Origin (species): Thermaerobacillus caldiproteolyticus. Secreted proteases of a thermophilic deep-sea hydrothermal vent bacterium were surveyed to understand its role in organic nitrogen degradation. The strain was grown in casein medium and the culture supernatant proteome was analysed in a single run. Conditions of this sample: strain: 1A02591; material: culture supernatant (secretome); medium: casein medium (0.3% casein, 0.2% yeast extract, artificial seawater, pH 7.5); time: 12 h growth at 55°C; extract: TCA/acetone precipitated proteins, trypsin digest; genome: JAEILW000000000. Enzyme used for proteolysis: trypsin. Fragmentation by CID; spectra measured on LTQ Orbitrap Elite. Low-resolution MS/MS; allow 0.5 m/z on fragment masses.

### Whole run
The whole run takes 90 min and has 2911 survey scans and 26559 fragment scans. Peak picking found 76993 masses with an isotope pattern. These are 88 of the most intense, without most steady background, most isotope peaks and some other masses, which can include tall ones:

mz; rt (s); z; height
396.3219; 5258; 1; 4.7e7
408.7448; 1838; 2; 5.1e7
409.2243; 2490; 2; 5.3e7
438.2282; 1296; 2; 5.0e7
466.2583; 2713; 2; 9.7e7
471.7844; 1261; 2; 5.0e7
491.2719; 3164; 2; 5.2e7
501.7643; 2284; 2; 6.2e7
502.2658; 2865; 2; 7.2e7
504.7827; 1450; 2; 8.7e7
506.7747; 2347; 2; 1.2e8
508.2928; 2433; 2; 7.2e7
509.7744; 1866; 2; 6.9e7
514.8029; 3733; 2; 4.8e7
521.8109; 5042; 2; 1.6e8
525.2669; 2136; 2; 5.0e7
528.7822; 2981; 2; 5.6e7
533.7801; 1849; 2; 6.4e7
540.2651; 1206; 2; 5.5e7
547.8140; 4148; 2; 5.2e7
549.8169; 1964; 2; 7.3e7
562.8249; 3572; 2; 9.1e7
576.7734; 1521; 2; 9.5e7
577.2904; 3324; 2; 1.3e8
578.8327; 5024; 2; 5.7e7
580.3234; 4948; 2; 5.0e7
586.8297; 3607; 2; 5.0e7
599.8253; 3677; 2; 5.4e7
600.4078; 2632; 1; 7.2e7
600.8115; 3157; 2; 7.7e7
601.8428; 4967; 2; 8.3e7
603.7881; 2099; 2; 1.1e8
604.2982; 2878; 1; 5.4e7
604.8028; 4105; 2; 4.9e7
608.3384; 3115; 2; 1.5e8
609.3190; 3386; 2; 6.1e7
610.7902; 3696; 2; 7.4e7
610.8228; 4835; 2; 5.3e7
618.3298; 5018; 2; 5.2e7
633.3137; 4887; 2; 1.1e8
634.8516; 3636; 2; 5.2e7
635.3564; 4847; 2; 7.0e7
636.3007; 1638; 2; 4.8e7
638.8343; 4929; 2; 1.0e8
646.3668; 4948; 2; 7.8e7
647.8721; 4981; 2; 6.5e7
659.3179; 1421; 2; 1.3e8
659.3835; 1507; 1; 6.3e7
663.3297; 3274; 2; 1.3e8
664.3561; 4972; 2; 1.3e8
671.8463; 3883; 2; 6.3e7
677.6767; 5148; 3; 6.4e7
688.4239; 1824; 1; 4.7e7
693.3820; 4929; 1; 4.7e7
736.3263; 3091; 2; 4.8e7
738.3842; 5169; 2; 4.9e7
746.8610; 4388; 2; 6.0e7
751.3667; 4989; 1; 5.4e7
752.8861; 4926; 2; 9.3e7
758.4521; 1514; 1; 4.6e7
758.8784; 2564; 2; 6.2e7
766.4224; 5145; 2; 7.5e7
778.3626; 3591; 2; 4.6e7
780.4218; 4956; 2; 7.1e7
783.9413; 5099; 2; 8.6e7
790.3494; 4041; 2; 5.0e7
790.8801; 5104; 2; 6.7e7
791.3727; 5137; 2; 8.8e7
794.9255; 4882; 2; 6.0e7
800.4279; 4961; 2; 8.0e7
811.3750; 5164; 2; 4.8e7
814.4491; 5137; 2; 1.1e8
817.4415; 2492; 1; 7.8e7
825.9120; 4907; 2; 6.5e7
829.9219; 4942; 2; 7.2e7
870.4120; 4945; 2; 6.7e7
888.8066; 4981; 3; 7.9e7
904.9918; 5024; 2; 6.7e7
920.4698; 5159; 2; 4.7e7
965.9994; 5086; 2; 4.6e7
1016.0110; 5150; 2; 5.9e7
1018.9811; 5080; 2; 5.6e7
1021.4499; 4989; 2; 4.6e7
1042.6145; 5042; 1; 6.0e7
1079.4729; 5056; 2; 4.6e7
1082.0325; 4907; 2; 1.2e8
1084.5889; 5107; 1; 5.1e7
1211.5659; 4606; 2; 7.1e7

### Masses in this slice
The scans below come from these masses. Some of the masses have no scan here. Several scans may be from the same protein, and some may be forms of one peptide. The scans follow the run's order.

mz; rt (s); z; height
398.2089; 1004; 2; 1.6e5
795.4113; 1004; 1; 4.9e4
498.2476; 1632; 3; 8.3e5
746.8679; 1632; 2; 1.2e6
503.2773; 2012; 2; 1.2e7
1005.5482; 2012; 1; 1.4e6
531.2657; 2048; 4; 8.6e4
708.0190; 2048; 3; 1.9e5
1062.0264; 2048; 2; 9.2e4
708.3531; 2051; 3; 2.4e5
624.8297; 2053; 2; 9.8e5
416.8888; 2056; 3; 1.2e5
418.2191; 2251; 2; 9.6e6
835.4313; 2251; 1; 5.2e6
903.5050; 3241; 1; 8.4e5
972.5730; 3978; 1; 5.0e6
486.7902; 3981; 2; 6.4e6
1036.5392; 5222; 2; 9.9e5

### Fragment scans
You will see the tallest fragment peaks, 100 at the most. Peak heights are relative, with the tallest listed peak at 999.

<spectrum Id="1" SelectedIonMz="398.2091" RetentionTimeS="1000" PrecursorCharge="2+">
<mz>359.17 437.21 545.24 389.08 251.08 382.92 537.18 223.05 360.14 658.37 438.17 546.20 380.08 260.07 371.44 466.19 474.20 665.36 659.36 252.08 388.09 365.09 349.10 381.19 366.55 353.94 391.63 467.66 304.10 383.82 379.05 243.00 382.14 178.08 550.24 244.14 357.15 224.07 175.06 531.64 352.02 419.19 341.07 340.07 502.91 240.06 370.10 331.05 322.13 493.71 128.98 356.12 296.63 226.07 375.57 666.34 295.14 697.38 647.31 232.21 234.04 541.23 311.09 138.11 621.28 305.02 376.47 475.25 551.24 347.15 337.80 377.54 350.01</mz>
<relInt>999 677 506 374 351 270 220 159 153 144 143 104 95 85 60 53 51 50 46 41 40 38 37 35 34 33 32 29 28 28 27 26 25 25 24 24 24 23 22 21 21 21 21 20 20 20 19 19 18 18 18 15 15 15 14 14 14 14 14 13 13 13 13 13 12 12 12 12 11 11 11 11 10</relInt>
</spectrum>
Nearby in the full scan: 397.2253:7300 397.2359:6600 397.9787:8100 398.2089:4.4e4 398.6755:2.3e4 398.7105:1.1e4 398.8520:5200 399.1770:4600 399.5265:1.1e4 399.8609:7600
Fragment annotation:
| m/z | ion |
|---|---|
| 175.06 | y1 |
| 223.05 | a2 |
| 251.08 | b2 |
| 304.10 | b3-H2O |
| 341.07 | y3-H2O |
| 359.17 | y3 |
| 360.14 | y3 isotope |
| 389.08 | prec-H2O 2+ |
| 419.19 | b4-H2O |
| 437.21 | b4 |
| 438.17 | b4 isotope |
| 474.20 | y4 |
| 475.25 | y4 isotope |
| 545.24 | y5 |
| 546.20 | y5 isotope |
| 658.37 | y6 |
| 659.36 | y6 isotope |
Candidates, best first:
1) HLADPSR - very strong, 99%

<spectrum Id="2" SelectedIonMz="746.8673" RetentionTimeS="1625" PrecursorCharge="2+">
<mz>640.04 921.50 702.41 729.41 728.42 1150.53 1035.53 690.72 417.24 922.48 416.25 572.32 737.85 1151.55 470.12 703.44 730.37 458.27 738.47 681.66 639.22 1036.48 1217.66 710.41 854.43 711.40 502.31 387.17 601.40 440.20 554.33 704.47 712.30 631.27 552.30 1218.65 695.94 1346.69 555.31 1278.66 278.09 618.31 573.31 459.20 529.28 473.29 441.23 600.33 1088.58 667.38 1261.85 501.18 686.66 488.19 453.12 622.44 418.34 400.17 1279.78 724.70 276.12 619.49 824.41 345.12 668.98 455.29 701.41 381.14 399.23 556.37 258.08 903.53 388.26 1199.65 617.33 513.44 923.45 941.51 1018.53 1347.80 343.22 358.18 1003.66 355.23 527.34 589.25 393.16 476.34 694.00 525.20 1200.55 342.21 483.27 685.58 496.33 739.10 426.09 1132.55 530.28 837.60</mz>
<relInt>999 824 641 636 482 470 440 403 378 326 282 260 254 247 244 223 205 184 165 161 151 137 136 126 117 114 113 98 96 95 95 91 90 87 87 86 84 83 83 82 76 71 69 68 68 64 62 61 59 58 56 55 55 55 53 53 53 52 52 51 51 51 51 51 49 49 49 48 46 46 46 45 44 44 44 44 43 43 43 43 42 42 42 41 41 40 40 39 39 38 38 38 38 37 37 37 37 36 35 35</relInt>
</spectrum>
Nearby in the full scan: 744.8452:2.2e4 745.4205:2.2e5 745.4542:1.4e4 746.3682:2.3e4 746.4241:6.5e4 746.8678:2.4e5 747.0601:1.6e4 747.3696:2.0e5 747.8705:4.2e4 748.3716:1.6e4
Fragment annotation:
| m/z | ion |
|---|---|
| 258.08 | y2-H2O |
| 276.12 | y2 |
| 343.22 | b3 |
| 387.17 | y3-H2O |
| 440.20 | b4-H2O |
| 458.27 | b4 |
| 459.20 | b4 isotope |
| 552.30 | y4 |
| 554.33 | b5-H2O |
| 572.32 | b5 |
| 573.31 | b5 isotope |
| 639.22 | y5 |
| 640.04 | y11 2+ |
| 690.72 | y12 2+ |
| 710.41 | y6 |
| 737.85 | prec-H2O 2+ |
| 824.41 | y7 |
| 854.43 | b8 |
| 903.53 | y8-H2O |
| 921.50 | y8 |
| 922.48 | y8 isotope |
| 941.51 | b9 |
| 1018.53 | y9-NH3 |
| 1035.53 | y9 |
| 1036.48 | y9 isotope |
| 1088.58 | b10 |
| 1132.55 | y10-H2O |
| 1150.53 | y10 |
| 1151.55 | y10 isotope |
| 1199.65 | b11-H2O |
| 1217.66 | b11 |
| 1218.65 | b11 isotope |
| 1278.66 | y11 |
| 1279.78 | y11 isotope |
| 1346.69 | b12 |
| 1347.80 | b12 isotope |
Candidates, best first:
1) ITKDNPNASFEEK - very strong, 99%

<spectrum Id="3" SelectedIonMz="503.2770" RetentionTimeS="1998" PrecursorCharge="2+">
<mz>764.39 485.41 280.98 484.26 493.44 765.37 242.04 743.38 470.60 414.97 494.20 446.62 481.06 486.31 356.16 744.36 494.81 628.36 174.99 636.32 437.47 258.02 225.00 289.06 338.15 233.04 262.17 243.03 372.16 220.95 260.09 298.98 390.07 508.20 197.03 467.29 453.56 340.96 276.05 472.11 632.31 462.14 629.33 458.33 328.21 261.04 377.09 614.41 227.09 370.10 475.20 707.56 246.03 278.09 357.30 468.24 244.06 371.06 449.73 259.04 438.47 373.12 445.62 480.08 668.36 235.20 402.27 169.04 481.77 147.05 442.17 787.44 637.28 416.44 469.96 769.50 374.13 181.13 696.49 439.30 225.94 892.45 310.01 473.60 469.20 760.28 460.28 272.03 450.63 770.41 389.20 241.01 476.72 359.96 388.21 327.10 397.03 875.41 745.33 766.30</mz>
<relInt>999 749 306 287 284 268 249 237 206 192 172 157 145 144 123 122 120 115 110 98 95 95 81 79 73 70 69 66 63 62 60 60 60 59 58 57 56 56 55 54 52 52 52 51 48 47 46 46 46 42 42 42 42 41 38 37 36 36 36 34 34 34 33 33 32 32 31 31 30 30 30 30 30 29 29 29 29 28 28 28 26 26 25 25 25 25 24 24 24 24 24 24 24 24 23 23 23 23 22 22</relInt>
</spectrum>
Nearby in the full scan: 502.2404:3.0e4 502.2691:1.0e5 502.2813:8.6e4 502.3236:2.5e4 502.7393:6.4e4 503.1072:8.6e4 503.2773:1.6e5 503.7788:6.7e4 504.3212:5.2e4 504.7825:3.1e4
Fragment annotation:
| m/z | ion |
|---|---|
| 174.99 | y1 |
| 225.00 | b2-NH3 |
| 242.04 | b2 |
| 338.15 | y2 |
| 370.10 | b4 |
| 446.62 | y8 2+ |
| 508.20 | y4 |
| 636.32 | y5 |
| 637.28 | y5 isotope |
| 668.36 | b7 |
| 764.39 | y7 |
| 765.37 | y7 isotope |
| 875.41 | y8-NH3 |
| 892.45 | y8 |
Candidates, best first:
1) IQGAQAVYR - very strong, 99%

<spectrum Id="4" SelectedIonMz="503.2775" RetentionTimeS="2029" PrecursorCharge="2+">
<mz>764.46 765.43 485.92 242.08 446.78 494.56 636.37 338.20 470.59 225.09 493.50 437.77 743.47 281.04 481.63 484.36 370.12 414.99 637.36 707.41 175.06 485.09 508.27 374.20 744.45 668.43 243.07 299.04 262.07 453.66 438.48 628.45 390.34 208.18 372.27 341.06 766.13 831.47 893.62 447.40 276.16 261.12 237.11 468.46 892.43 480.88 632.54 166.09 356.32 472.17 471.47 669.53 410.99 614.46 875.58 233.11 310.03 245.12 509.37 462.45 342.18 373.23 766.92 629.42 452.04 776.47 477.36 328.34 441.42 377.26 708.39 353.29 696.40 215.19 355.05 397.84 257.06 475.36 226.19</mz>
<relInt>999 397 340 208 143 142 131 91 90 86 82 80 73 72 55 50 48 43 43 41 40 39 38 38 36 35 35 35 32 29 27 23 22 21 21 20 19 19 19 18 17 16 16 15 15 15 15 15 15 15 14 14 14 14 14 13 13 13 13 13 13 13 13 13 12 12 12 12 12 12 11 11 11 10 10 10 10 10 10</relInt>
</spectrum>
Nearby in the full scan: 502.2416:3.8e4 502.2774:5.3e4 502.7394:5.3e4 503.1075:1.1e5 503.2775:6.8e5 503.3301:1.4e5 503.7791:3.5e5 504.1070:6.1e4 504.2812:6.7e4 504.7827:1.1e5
The same precursor as scan 3. Recurring here: scan 3's b4, b7, y1, y2, y4, y5, y7 and y8 2+.
Fragment annotation:
| m/z | ion |
|---|---|
| 175.06 | y1 |
| 225.09 | b2-NH3 |
| 242.08 | b2 |
| 281.04 | b3-H2O |
| 299.04 | b3 |
| 338.20 | y2 |
| 370.12 | b4 |
| 446.78 | y8 2+ |
| 494.56 | prec-H2O 2+ |
| 508.27 | y4 |
| 509.37 | y4 isotope |
| 636.37 | y5 |
| 637.36 | y5 isotope |
| 668.43 | b7 |
| 669.53 | b7 isotope |
| 707.41 | y6 |
| 708.39 | y6 isotope |
| 764.46 | y7 |
| 765.43 | y7 isotope |
Candidates, best first:
1) IQGAQAVYR - very strong, 99%

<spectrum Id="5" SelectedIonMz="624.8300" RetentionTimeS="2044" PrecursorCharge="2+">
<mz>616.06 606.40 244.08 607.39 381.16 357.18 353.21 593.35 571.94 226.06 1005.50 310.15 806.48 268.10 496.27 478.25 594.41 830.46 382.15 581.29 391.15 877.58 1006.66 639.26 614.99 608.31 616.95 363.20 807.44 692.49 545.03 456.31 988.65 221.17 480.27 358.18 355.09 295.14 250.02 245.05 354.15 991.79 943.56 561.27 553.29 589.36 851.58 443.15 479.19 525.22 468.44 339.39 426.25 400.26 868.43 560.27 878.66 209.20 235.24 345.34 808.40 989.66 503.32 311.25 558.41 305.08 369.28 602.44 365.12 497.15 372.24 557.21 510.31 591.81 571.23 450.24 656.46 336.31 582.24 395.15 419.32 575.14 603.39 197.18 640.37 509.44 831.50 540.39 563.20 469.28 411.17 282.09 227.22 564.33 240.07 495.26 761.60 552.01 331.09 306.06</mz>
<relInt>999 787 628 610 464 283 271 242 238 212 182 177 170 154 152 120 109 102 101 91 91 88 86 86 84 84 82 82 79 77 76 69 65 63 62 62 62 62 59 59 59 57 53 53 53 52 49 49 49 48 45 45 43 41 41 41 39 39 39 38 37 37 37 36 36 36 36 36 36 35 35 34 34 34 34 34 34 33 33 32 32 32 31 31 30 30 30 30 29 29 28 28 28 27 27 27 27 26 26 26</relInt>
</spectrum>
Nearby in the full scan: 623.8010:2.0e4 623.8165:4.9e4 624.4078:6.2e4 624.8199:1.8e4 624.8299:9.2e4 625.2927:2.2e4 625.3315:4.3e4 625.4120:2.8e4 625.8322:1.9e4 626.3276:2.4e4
Fragment annotation:
| m/z | ion |
|---|---|
| 226.06 | y2-H2O |
| 240.07 | b2-H2O |
| 244.08 | y2 |
| 355.09 | b3-NH3 |
| 363.20 | y3-H2O |
| 381.16 | y3 |
| 382.15 | y3 isotope |
| 443.15 | b4 |
| 480.27 | y4 |
| 496.27 | y9 2+ |
| 557.21 | b5 |
| 593.35 | y5 |
| 594.41 | y5 isotope |
| 616.06 | prec-H2O 2+ |
| 639.26 | b6-NH3 |
| 640.37 | b6-NH3 isotope |
| 692.49 | y6 |
| 806.48 | y7 |
| 807.44 | y7 isotope |
| 868.43 | b8 |
| 877.58 | y8 |
| 878.66 | y8 isotope |
| 1005.50 | b9 |
| 1006.66 | b9 isotope |
Candidates, best first:
1) C[+57.0215]PNANVIVHPK - very strong, 99%

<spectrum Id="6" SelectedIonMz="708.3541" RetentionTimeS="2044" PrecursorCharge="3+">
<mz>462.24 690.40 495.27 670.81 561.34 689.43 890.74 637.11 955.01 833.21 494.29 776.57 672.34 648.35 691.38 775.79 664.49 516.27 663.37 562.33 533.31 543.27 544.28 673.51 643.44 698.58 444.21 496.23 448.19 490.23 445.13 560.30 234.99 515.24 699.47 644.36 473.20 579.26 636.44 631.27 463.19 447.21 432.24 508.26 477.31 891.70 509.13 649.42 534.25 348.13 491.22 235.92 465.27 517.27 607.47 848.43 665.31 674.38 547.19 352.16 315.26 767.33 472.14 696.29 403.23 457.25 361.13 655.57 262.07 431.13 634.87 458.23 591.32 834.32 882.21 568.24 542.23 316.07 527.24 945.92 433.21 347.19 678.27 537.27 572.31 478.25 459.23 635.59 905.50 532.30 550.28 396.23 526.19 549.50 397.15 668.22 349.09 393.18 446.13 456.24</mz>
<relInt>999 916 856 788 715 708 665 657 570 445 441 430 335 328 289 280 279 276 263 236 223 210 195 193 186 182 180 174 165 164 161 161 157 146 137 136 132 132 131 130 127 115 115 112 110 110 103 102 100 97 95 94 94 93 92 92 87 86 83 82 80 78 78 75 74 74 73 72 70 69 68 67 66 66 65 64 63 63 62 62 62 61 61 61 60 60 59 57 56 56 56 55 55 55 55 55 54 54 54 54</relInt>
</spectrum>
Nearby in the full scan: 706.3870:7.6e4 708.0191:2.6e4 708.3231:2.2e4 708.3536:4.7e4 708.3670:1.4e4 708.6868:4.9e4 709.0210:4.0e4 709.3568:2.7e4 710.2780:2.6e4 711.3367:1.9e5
Fragment annotation:
| m/z | ion |
|---|---|
| 262.07 | y2 |
| 315.26 | a3 |
| 361.13 | y3 |
| 432.24 | y4 |
| 462.24 | b9-H2O 2+ |
| 547.19 | y5 |
| 572.31 | b5 |
| 591.32 | y10 2+ |
| 634.87 | y11 2+ |
| 648.35 | y6 |
| 649.42 | y6 isotope |
| 670.81 | y12 2+ or y18 3+ |
| 775.79 | y14 2+ |
| 776.57 | y7 |
| 833.21 | y15 2+ |
| 890.74 | y16 2+ |
| 905.50 | y8 |
Candidates, best first:
1) ITKDNPNASFEEKTDAVSR with an M+1 precursor - strong, 95%

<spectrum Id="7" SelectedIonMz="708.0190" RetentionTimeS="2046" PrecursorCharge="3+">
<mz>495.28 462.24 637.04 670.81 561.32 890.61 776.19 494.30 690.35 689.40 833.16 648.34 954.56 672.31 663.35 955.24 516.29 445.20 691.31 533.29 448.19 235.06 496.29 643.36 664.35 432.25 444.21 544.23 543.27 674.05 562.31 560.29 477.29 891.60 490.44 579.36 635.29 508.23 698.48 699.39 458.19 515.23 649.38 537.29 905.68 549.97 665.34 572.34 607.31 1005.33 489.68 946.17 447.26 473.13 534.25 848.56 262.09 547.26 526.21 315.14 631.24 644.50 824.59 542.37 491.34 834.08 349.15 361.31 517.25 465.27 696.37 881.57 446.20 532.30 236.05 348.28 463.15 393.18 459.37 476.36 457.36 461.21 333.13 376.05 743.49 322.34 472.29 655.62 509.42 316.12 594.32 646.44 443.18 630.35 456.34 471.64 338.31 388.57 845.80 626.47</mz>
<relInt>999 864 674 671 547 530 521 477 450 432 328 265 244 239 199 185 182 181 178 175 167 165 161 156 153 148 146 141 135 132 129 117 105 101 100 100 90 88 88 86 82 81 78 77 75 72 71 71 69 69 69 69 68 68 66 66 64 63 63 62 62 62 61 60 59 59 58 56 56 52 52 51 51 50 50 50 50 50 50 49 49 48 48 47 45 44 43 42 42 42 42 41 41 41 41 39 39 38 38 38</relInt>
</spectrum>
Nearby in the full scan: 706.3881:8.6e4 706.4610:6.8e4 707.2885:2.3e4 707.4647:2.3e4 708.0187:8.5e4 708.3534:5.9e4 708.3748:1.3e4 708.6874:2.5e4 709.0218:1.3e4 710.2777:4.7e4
Against scan 2, the neutral mass is about 629.32 Da heavier. Shared peaks include scan 2's b4 and b5. Shifted by that mass, divided by the ion's charge: that scan's y11 2+ to 954.56 (y17 2+ here).
Fragment annotation:
| m/z | ion |
|---|---|
| 262.09 | y2 |
| 361.31 | y3 |
| 432.25 | y4 |
| 458.19 | b4 |
| 462.24 | b9-H2O 2+ |
| 547.26 | y5 |
| 572.34 | b5 |
| 635.29 | y11 2+ |
| 637.04 | y17 3+ |
| 648.34 | y6 |
| 649.38 | y6 isotope |
| 670.81 | y12 2+ or y18 3+ |
| 674.05 | b12 2+ |
| 776.19 | y14 2+ or y7 |
| 833.16 | y15 2+ |
| 890.61 | y16 2+ |
| 954.56 | y17 2+ |
Candidates, best first:
1) ITKDNPNASFEEKTDAVSR - very strong, 99%

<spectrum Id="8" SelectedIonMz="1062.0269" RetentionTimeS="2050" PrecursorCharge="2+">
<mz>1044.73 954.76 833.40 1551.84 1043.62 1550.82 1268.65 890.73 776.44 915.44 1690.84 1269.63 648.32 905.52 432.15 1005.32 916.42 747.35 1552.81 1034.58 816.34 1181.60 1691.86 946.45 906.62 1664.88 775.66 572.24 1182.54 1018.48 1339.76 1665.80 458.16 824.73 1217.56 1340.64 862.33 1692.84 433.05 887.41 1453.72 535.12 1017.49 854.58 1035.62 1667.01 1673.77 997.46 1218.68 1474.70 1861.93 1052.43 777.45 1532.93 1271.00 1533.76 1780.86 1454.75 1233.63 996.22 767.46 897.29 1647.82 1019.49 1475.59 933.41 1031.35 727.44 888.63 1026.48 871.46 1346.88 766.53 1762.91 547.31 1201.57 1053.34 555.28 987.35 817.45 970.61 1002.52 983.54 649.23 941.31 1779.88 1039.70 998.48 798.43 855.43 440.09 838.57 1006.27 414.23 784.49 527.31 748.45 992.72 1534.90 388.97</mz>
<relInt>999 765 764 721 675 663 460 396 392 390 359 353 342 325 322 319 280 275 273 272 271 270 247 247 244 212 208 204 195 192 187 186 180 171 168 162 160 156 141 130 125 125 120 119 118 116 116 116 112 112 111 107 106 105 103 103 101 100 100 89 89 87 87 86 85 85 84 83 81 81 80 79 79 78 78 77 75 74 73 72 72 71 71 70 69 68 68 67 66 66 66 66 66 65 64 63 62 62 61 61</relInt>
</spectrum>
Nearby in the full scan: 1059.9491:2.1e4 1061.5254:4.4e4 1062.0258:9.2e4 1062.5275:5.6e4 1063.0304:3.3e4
Fragment annotation:
| m/z | ion |
|---|---|
| 414.23 | y4-H2O |
| 432.15 | y4 |
| 458.16 | b4 |
| 547.31 | y5 |
| 555.28 | b5-NH3 |
| 572.24 | b5 |
| 648.32 | y6 |
| 649.23 | y6 isotope |
| 727.44 | y13 2+ |
| 766.53 | b7-NH3 |
| 776.44 | y7 |
| 777.45 | y7 isotope |
| 854.58 | b8 |
| 855.43 | b8 isotope |
| 887.41 | y8-H2O |
| 890.73 | y16 2+ |
| 905.52 | y8 |
| 954.76 | y17 2+ |
| 1005.32 | y18 2+ |
| 1017.49 | y9-NH3 |
| 1034.58 | y9 |
| 1035.62 | y9 isotope |
| 1052.43 | prec-H2O 2+ |
| 1181.60 | y10 |
| 1182.54 | y10 isotope |
| 1217.56 | b11 |
| 1218.68 | b11 isotope |
| 1268.65 | y11 |
| 1269.63 | y11 isotope |
| 1339.76 | y12 |
| 1340.64 | y12 isotope |
| 1453.72 | y13 |
| 1454.75 | y13 isotope |
| 1474.70 | b13 |
| 1475.59 | b13 isotope |
| 1550.82 | y14 |
| 1551.84 | y14 isotope |
| 1647.82 | y15-NH3 |
| 1664.88 | y15 |
| 1665.80 | y15 isotope |
| 1673.77 | b15-NH3 |
| 1690.84 | b15 |
| 1691.86 | b15 isotope |
| 1762.91 | y16-NH3 |
| 1779.88 | y16 |
Candidates, best first:
1) ITKDNPNASFEEKTDAVSR with an M+1 precursor - strong, 95%

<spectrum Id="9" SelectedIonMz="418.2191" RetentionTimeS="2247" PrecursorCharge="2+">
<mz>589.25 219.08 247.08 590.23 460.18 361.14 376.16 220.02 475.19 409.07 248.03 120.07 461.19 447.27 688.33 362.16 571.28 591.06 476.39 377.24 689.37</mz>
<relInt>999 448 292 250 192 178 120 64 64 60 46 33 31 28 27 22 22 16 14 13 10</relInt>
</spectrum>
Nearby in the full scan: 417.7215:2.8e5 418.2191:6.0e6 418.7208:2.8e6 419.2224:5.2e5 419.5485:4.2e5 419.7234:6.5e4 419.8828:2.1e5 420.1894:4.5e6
Fragment annotation:
| m/z | ion |
|---|---|
| 219.08 | a2 |
| 247.08 | b2 |
| 361.14 | y3 |
| 362.16 | y3 isotope |
| 376.16 | b3 |
| 377.24 | b3 isotope |
| 447.27 | a4 |
| 460.18 | y4 |
| 461.19 | y4 isotope |
| 475.19 | b4 |
| 476.39 | b4 isotope |
| 571.28 | y5-H2O |
| 589.25 | y5 |
| 590.23 | y5 isotope |
| 688.33 | y6 |
| 689.37 | y6 isotope |
Candidates, best first:
1) FVEVGER - very strong, 99%

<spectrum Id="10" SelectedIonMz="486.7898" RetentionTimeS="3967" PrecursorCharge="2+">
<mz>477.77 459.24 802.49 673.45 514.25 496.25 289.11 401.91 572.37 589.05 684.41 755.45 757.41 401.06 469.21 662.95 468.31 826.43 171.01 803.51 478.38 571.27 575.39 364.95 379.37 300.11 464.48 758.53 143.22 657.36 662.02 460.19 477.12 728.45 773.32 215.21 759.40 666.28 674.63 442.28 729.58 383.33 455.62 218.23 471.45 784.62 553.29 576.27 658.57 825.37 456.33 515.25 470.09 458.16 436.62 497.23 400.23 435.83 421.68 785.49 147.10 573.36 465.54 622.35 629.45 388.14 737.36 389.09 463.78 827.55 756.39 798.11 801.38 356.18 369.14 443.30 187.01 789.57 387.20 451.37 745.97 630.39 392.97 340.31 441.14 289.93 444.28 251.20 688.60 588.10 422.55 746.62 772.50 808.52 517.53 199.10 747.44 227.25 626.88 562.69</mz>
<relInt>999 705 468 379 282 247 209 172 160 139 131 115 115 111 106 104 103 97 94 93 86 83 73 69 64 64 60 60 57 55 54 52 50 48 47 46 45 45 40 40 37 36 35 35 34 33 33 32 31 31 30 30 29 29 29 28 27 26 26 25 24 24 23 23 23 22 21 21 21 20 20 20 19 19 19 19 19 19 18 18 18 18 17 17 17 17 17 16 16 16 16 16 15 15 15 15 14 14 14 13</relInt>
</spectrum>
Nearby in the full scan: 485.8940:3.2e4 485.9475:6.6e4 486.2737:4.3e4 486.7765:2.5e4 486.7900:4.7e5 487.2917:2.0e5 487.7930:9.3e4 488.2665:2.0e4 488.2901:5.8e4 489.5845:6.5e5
Fragment annotation:
| m/z | ion |
|---|---|
| 143.22 | a2 |
| 147.10 | y1 |
| 171.01 | b2 |
| 218.23 | y2 |
| 289.11 | y3 |
| 300.11 | b3 |
| 401.06 | b4 |
| 401.91 | y8 2+ |
| 442.28 | y5-NH3 |
| 459.24 | y5 |
| 460.19 | y5 isotope |
| 477.77 | prec-H2O 2+ |
| 496.25 | b5-H2O |
| 497.23 | b5-H2O isotope |
| 514.25 | b5 |
| 515.25 | b5 isotope |
| 553.29 | b6-H2O |
| 571.27 | b6 |
| 572.37 | y6 |
| 573.36 | y6 isotope |
| 666.28 | b7-H2O |
| 673.45 | y7 |
| 674.63 | y7 isotope |
| 684.41 | b7 |
| 737.36 | b8-H2O |
| 755.45 | b8 |
| 756.39 | b8 isotope |
| 802.49 | y8 |
| 803.51 | y8 isotope |
| 826.43 | b9 |
| 827.55 | b9 isotope |
Candidates, best first:
1) GLETLGIAAK - very strong, 99%

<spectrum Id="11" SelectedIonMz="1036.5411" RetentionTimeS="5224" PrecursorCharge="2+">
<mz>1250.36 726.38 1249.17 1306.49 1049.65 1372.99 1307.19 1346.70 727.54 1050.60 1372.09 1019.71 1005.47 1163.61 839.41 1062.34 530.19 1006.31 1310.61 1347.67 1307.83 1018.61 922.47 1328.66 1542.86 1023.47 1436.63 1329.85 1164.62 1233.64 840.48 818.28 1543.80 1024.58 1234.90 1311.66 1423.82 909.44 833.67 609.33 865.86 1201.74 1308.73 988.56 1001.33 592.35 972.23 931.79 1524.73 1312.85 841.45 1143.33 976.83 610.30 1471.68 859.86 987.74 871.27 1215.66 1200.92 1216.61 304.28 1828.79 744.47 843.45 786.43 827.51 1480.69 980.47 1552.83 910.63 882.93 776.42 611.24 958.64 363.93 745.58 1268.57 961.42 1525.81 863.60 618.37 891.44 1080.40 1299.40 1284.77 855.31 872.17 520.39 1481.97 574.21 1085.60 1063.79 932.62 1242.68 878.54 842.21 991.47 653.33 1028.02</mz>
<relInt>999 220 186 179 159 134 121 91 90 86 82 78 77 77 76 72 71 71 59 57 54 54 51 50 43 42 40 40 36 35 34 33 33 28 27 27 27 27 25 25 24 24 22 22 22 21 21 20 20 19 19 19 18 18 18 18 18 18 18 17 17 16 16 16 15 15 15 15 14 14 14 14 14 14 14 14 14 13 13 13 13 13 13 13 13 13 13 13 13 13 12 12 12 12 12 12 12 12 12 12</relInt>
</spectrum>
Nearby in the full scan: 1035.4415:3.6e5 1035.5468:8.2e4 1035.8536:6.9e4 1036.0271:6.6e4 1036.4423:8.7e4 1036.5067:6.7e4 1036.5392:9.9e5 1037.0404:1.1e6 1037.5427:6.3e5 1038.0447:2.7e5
Fragment annotation:
| m/z | ion |
|---|---|
| 530.19 | y4 |
| 726.38 | y6 |
| 727.54 | y6 isotope |
| 839.41 | y7 |
| 840.48 | y7 isotope |
| 909.44 | b7 |
| 910.63 | b7 isotope |
| 972.23 | y16 2+ |
| 1005.47 | b8-H2O |
| 1023.47 | b8 |
| 1024.58 | b8 isotope |
| 1049.65 | y9 |
| 1050.60 | y9 isotope |
| 1163.61 | y10 |
| 1164.62 | y10 isotope |
| 1233.64 | b10 |
| 1310.61 | y11 |
| 1311.66 | y11 isotope |
| 1328.66 | b11-H2O |
| 1329.85 | b11-H2O isotope |
| 1346.70 | b11 |
| 1347.67 | b11 isotope |
| 1423.82 | y12 |
| 1524.73 | b13-H2O |
| 1542.86 | b13 |
| 1543.80 | b13 isotope |
Candidates, best first:
1) EKFDELFNPILPVPEER - very strong, 99%

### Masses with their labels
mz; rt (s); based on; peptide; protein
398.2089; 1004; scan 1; HLADPSR; Glyoxylase-like metal-dependent hydrolase (Beta-lactamase superfamily II) (A0A7V9Z7D7)
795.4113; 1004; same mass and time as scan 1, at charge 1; HLADPSR; Glyoxylase-like metal-dependent hydrolase (Beta-lactamase superfamily II) (A0A7V9Z7D7)
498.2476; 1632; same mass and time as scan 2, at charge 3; ITKDNPNASFEEK; Glyoxylase-like metal-dependent hydrolase (Beta-lactamase superfamily II) (A0A7V9Z7D7)
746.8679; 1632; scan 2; ITKDNPNASFEEK; Glyoxylase-like metal-dependent hydrolase (Beta-lactamase superfamily II) (A0A7V9Z7D7)
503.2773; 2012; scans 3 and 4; IQGAQAVYR; Glyoxylase-like metal-dependent hydrolase (Beta-lactamase superfamily II) (A0A7V9Z7D7)
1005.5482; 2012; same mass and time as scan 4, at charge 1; IQGAQAVYR; Glyoxylase-like metal-dependent hydrolase (Beta-lactamase superfamily II) (A0A7V9Z7D7)
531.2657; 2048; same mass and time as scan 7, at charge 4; ITKDNPNASFEEKTDAVSR; Glyoxylase-like metal-dependent hydrolase (Beta-lactamase superfamily II) (A0A7V9Z7D7)
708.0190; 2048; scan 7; ITKDNPNASFEEKTDAVSR; Glyoxylase-like metal-dependent hydrolase (Beta-lactamase superfamily II) (A0A7V9Z7D7)
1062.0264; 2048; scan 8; ITKDNPNASFEEKTDAVSR with an M+1 precursor; Glyoxylase-like metal-dependent hydrolase (Beta-lactamase superfamily II) (A0A7V9Z7D7)
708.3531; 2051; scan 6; ITKDNPNASFEEKTDAVSR with an M+1 precursor; Glyoxylase-like metal-dependent hydrolase (Beta-lactamase superfamily II) (A0A7V9Z7D7)
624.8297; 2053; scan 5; C[+57.0215]PNANVIVHPK; Glyoxylase-like metal-dependent hydrolase (Beta-lactamase superfamily II) (A0A7V9Z7D7)
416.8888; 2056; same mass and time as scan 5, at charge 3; C[+57.0215]PNANVIVHPK; Glyoxylase-like metal-dependent hydrolase (Beta-lactamase superfamily II) (A0A7V9Z7D7)
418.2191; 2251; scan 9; FVEVGER; Glyoxylase-like metal-dependent hydrolase (Beta-lactamase superfamily II) (A0A7V9Z7D7)
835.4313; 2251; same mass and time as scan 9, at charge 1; FVEVGER; Glyoxylase-like metal-dependent hydrolase (Beta-lactamase superfamily II) (A0A7V9Z7D7)
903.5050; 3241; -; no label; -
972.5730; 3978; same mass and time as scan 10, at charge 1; GLETLGIAAK; Glyoxylase-like metal-dependent hydrolase (Beta-lactamase superfamily II) (A0A7V9Z7D7)
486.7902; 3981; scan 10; GLETLGIAAK; Glyoxylase-like metal-dependent hydrolase (Beta-lactamase superfamily II) (A0A7V9Z7D7)
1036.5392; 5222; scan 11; EKFDELFNPILPVPEER; Glyoxylase-like metal-dependent hydrolase (Beta-lactamase superfamily II) (A0A7V9Z7D7)

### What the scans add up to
- Scans 1, 2, 3, 4, 5, 6, 7, 8, 9, 10 and 11: 8 peptides of Glyoxylase-like metal-dependent hydrolase (Beta-lactamase superfamily II) (HNR31_002097, A0A7V9Z7D7, Thermaerobacillus caldiproteolyticus). These scans cover residues 52-61, 86-96, 100-106, 108-133 and 249-274 of its 317 residues.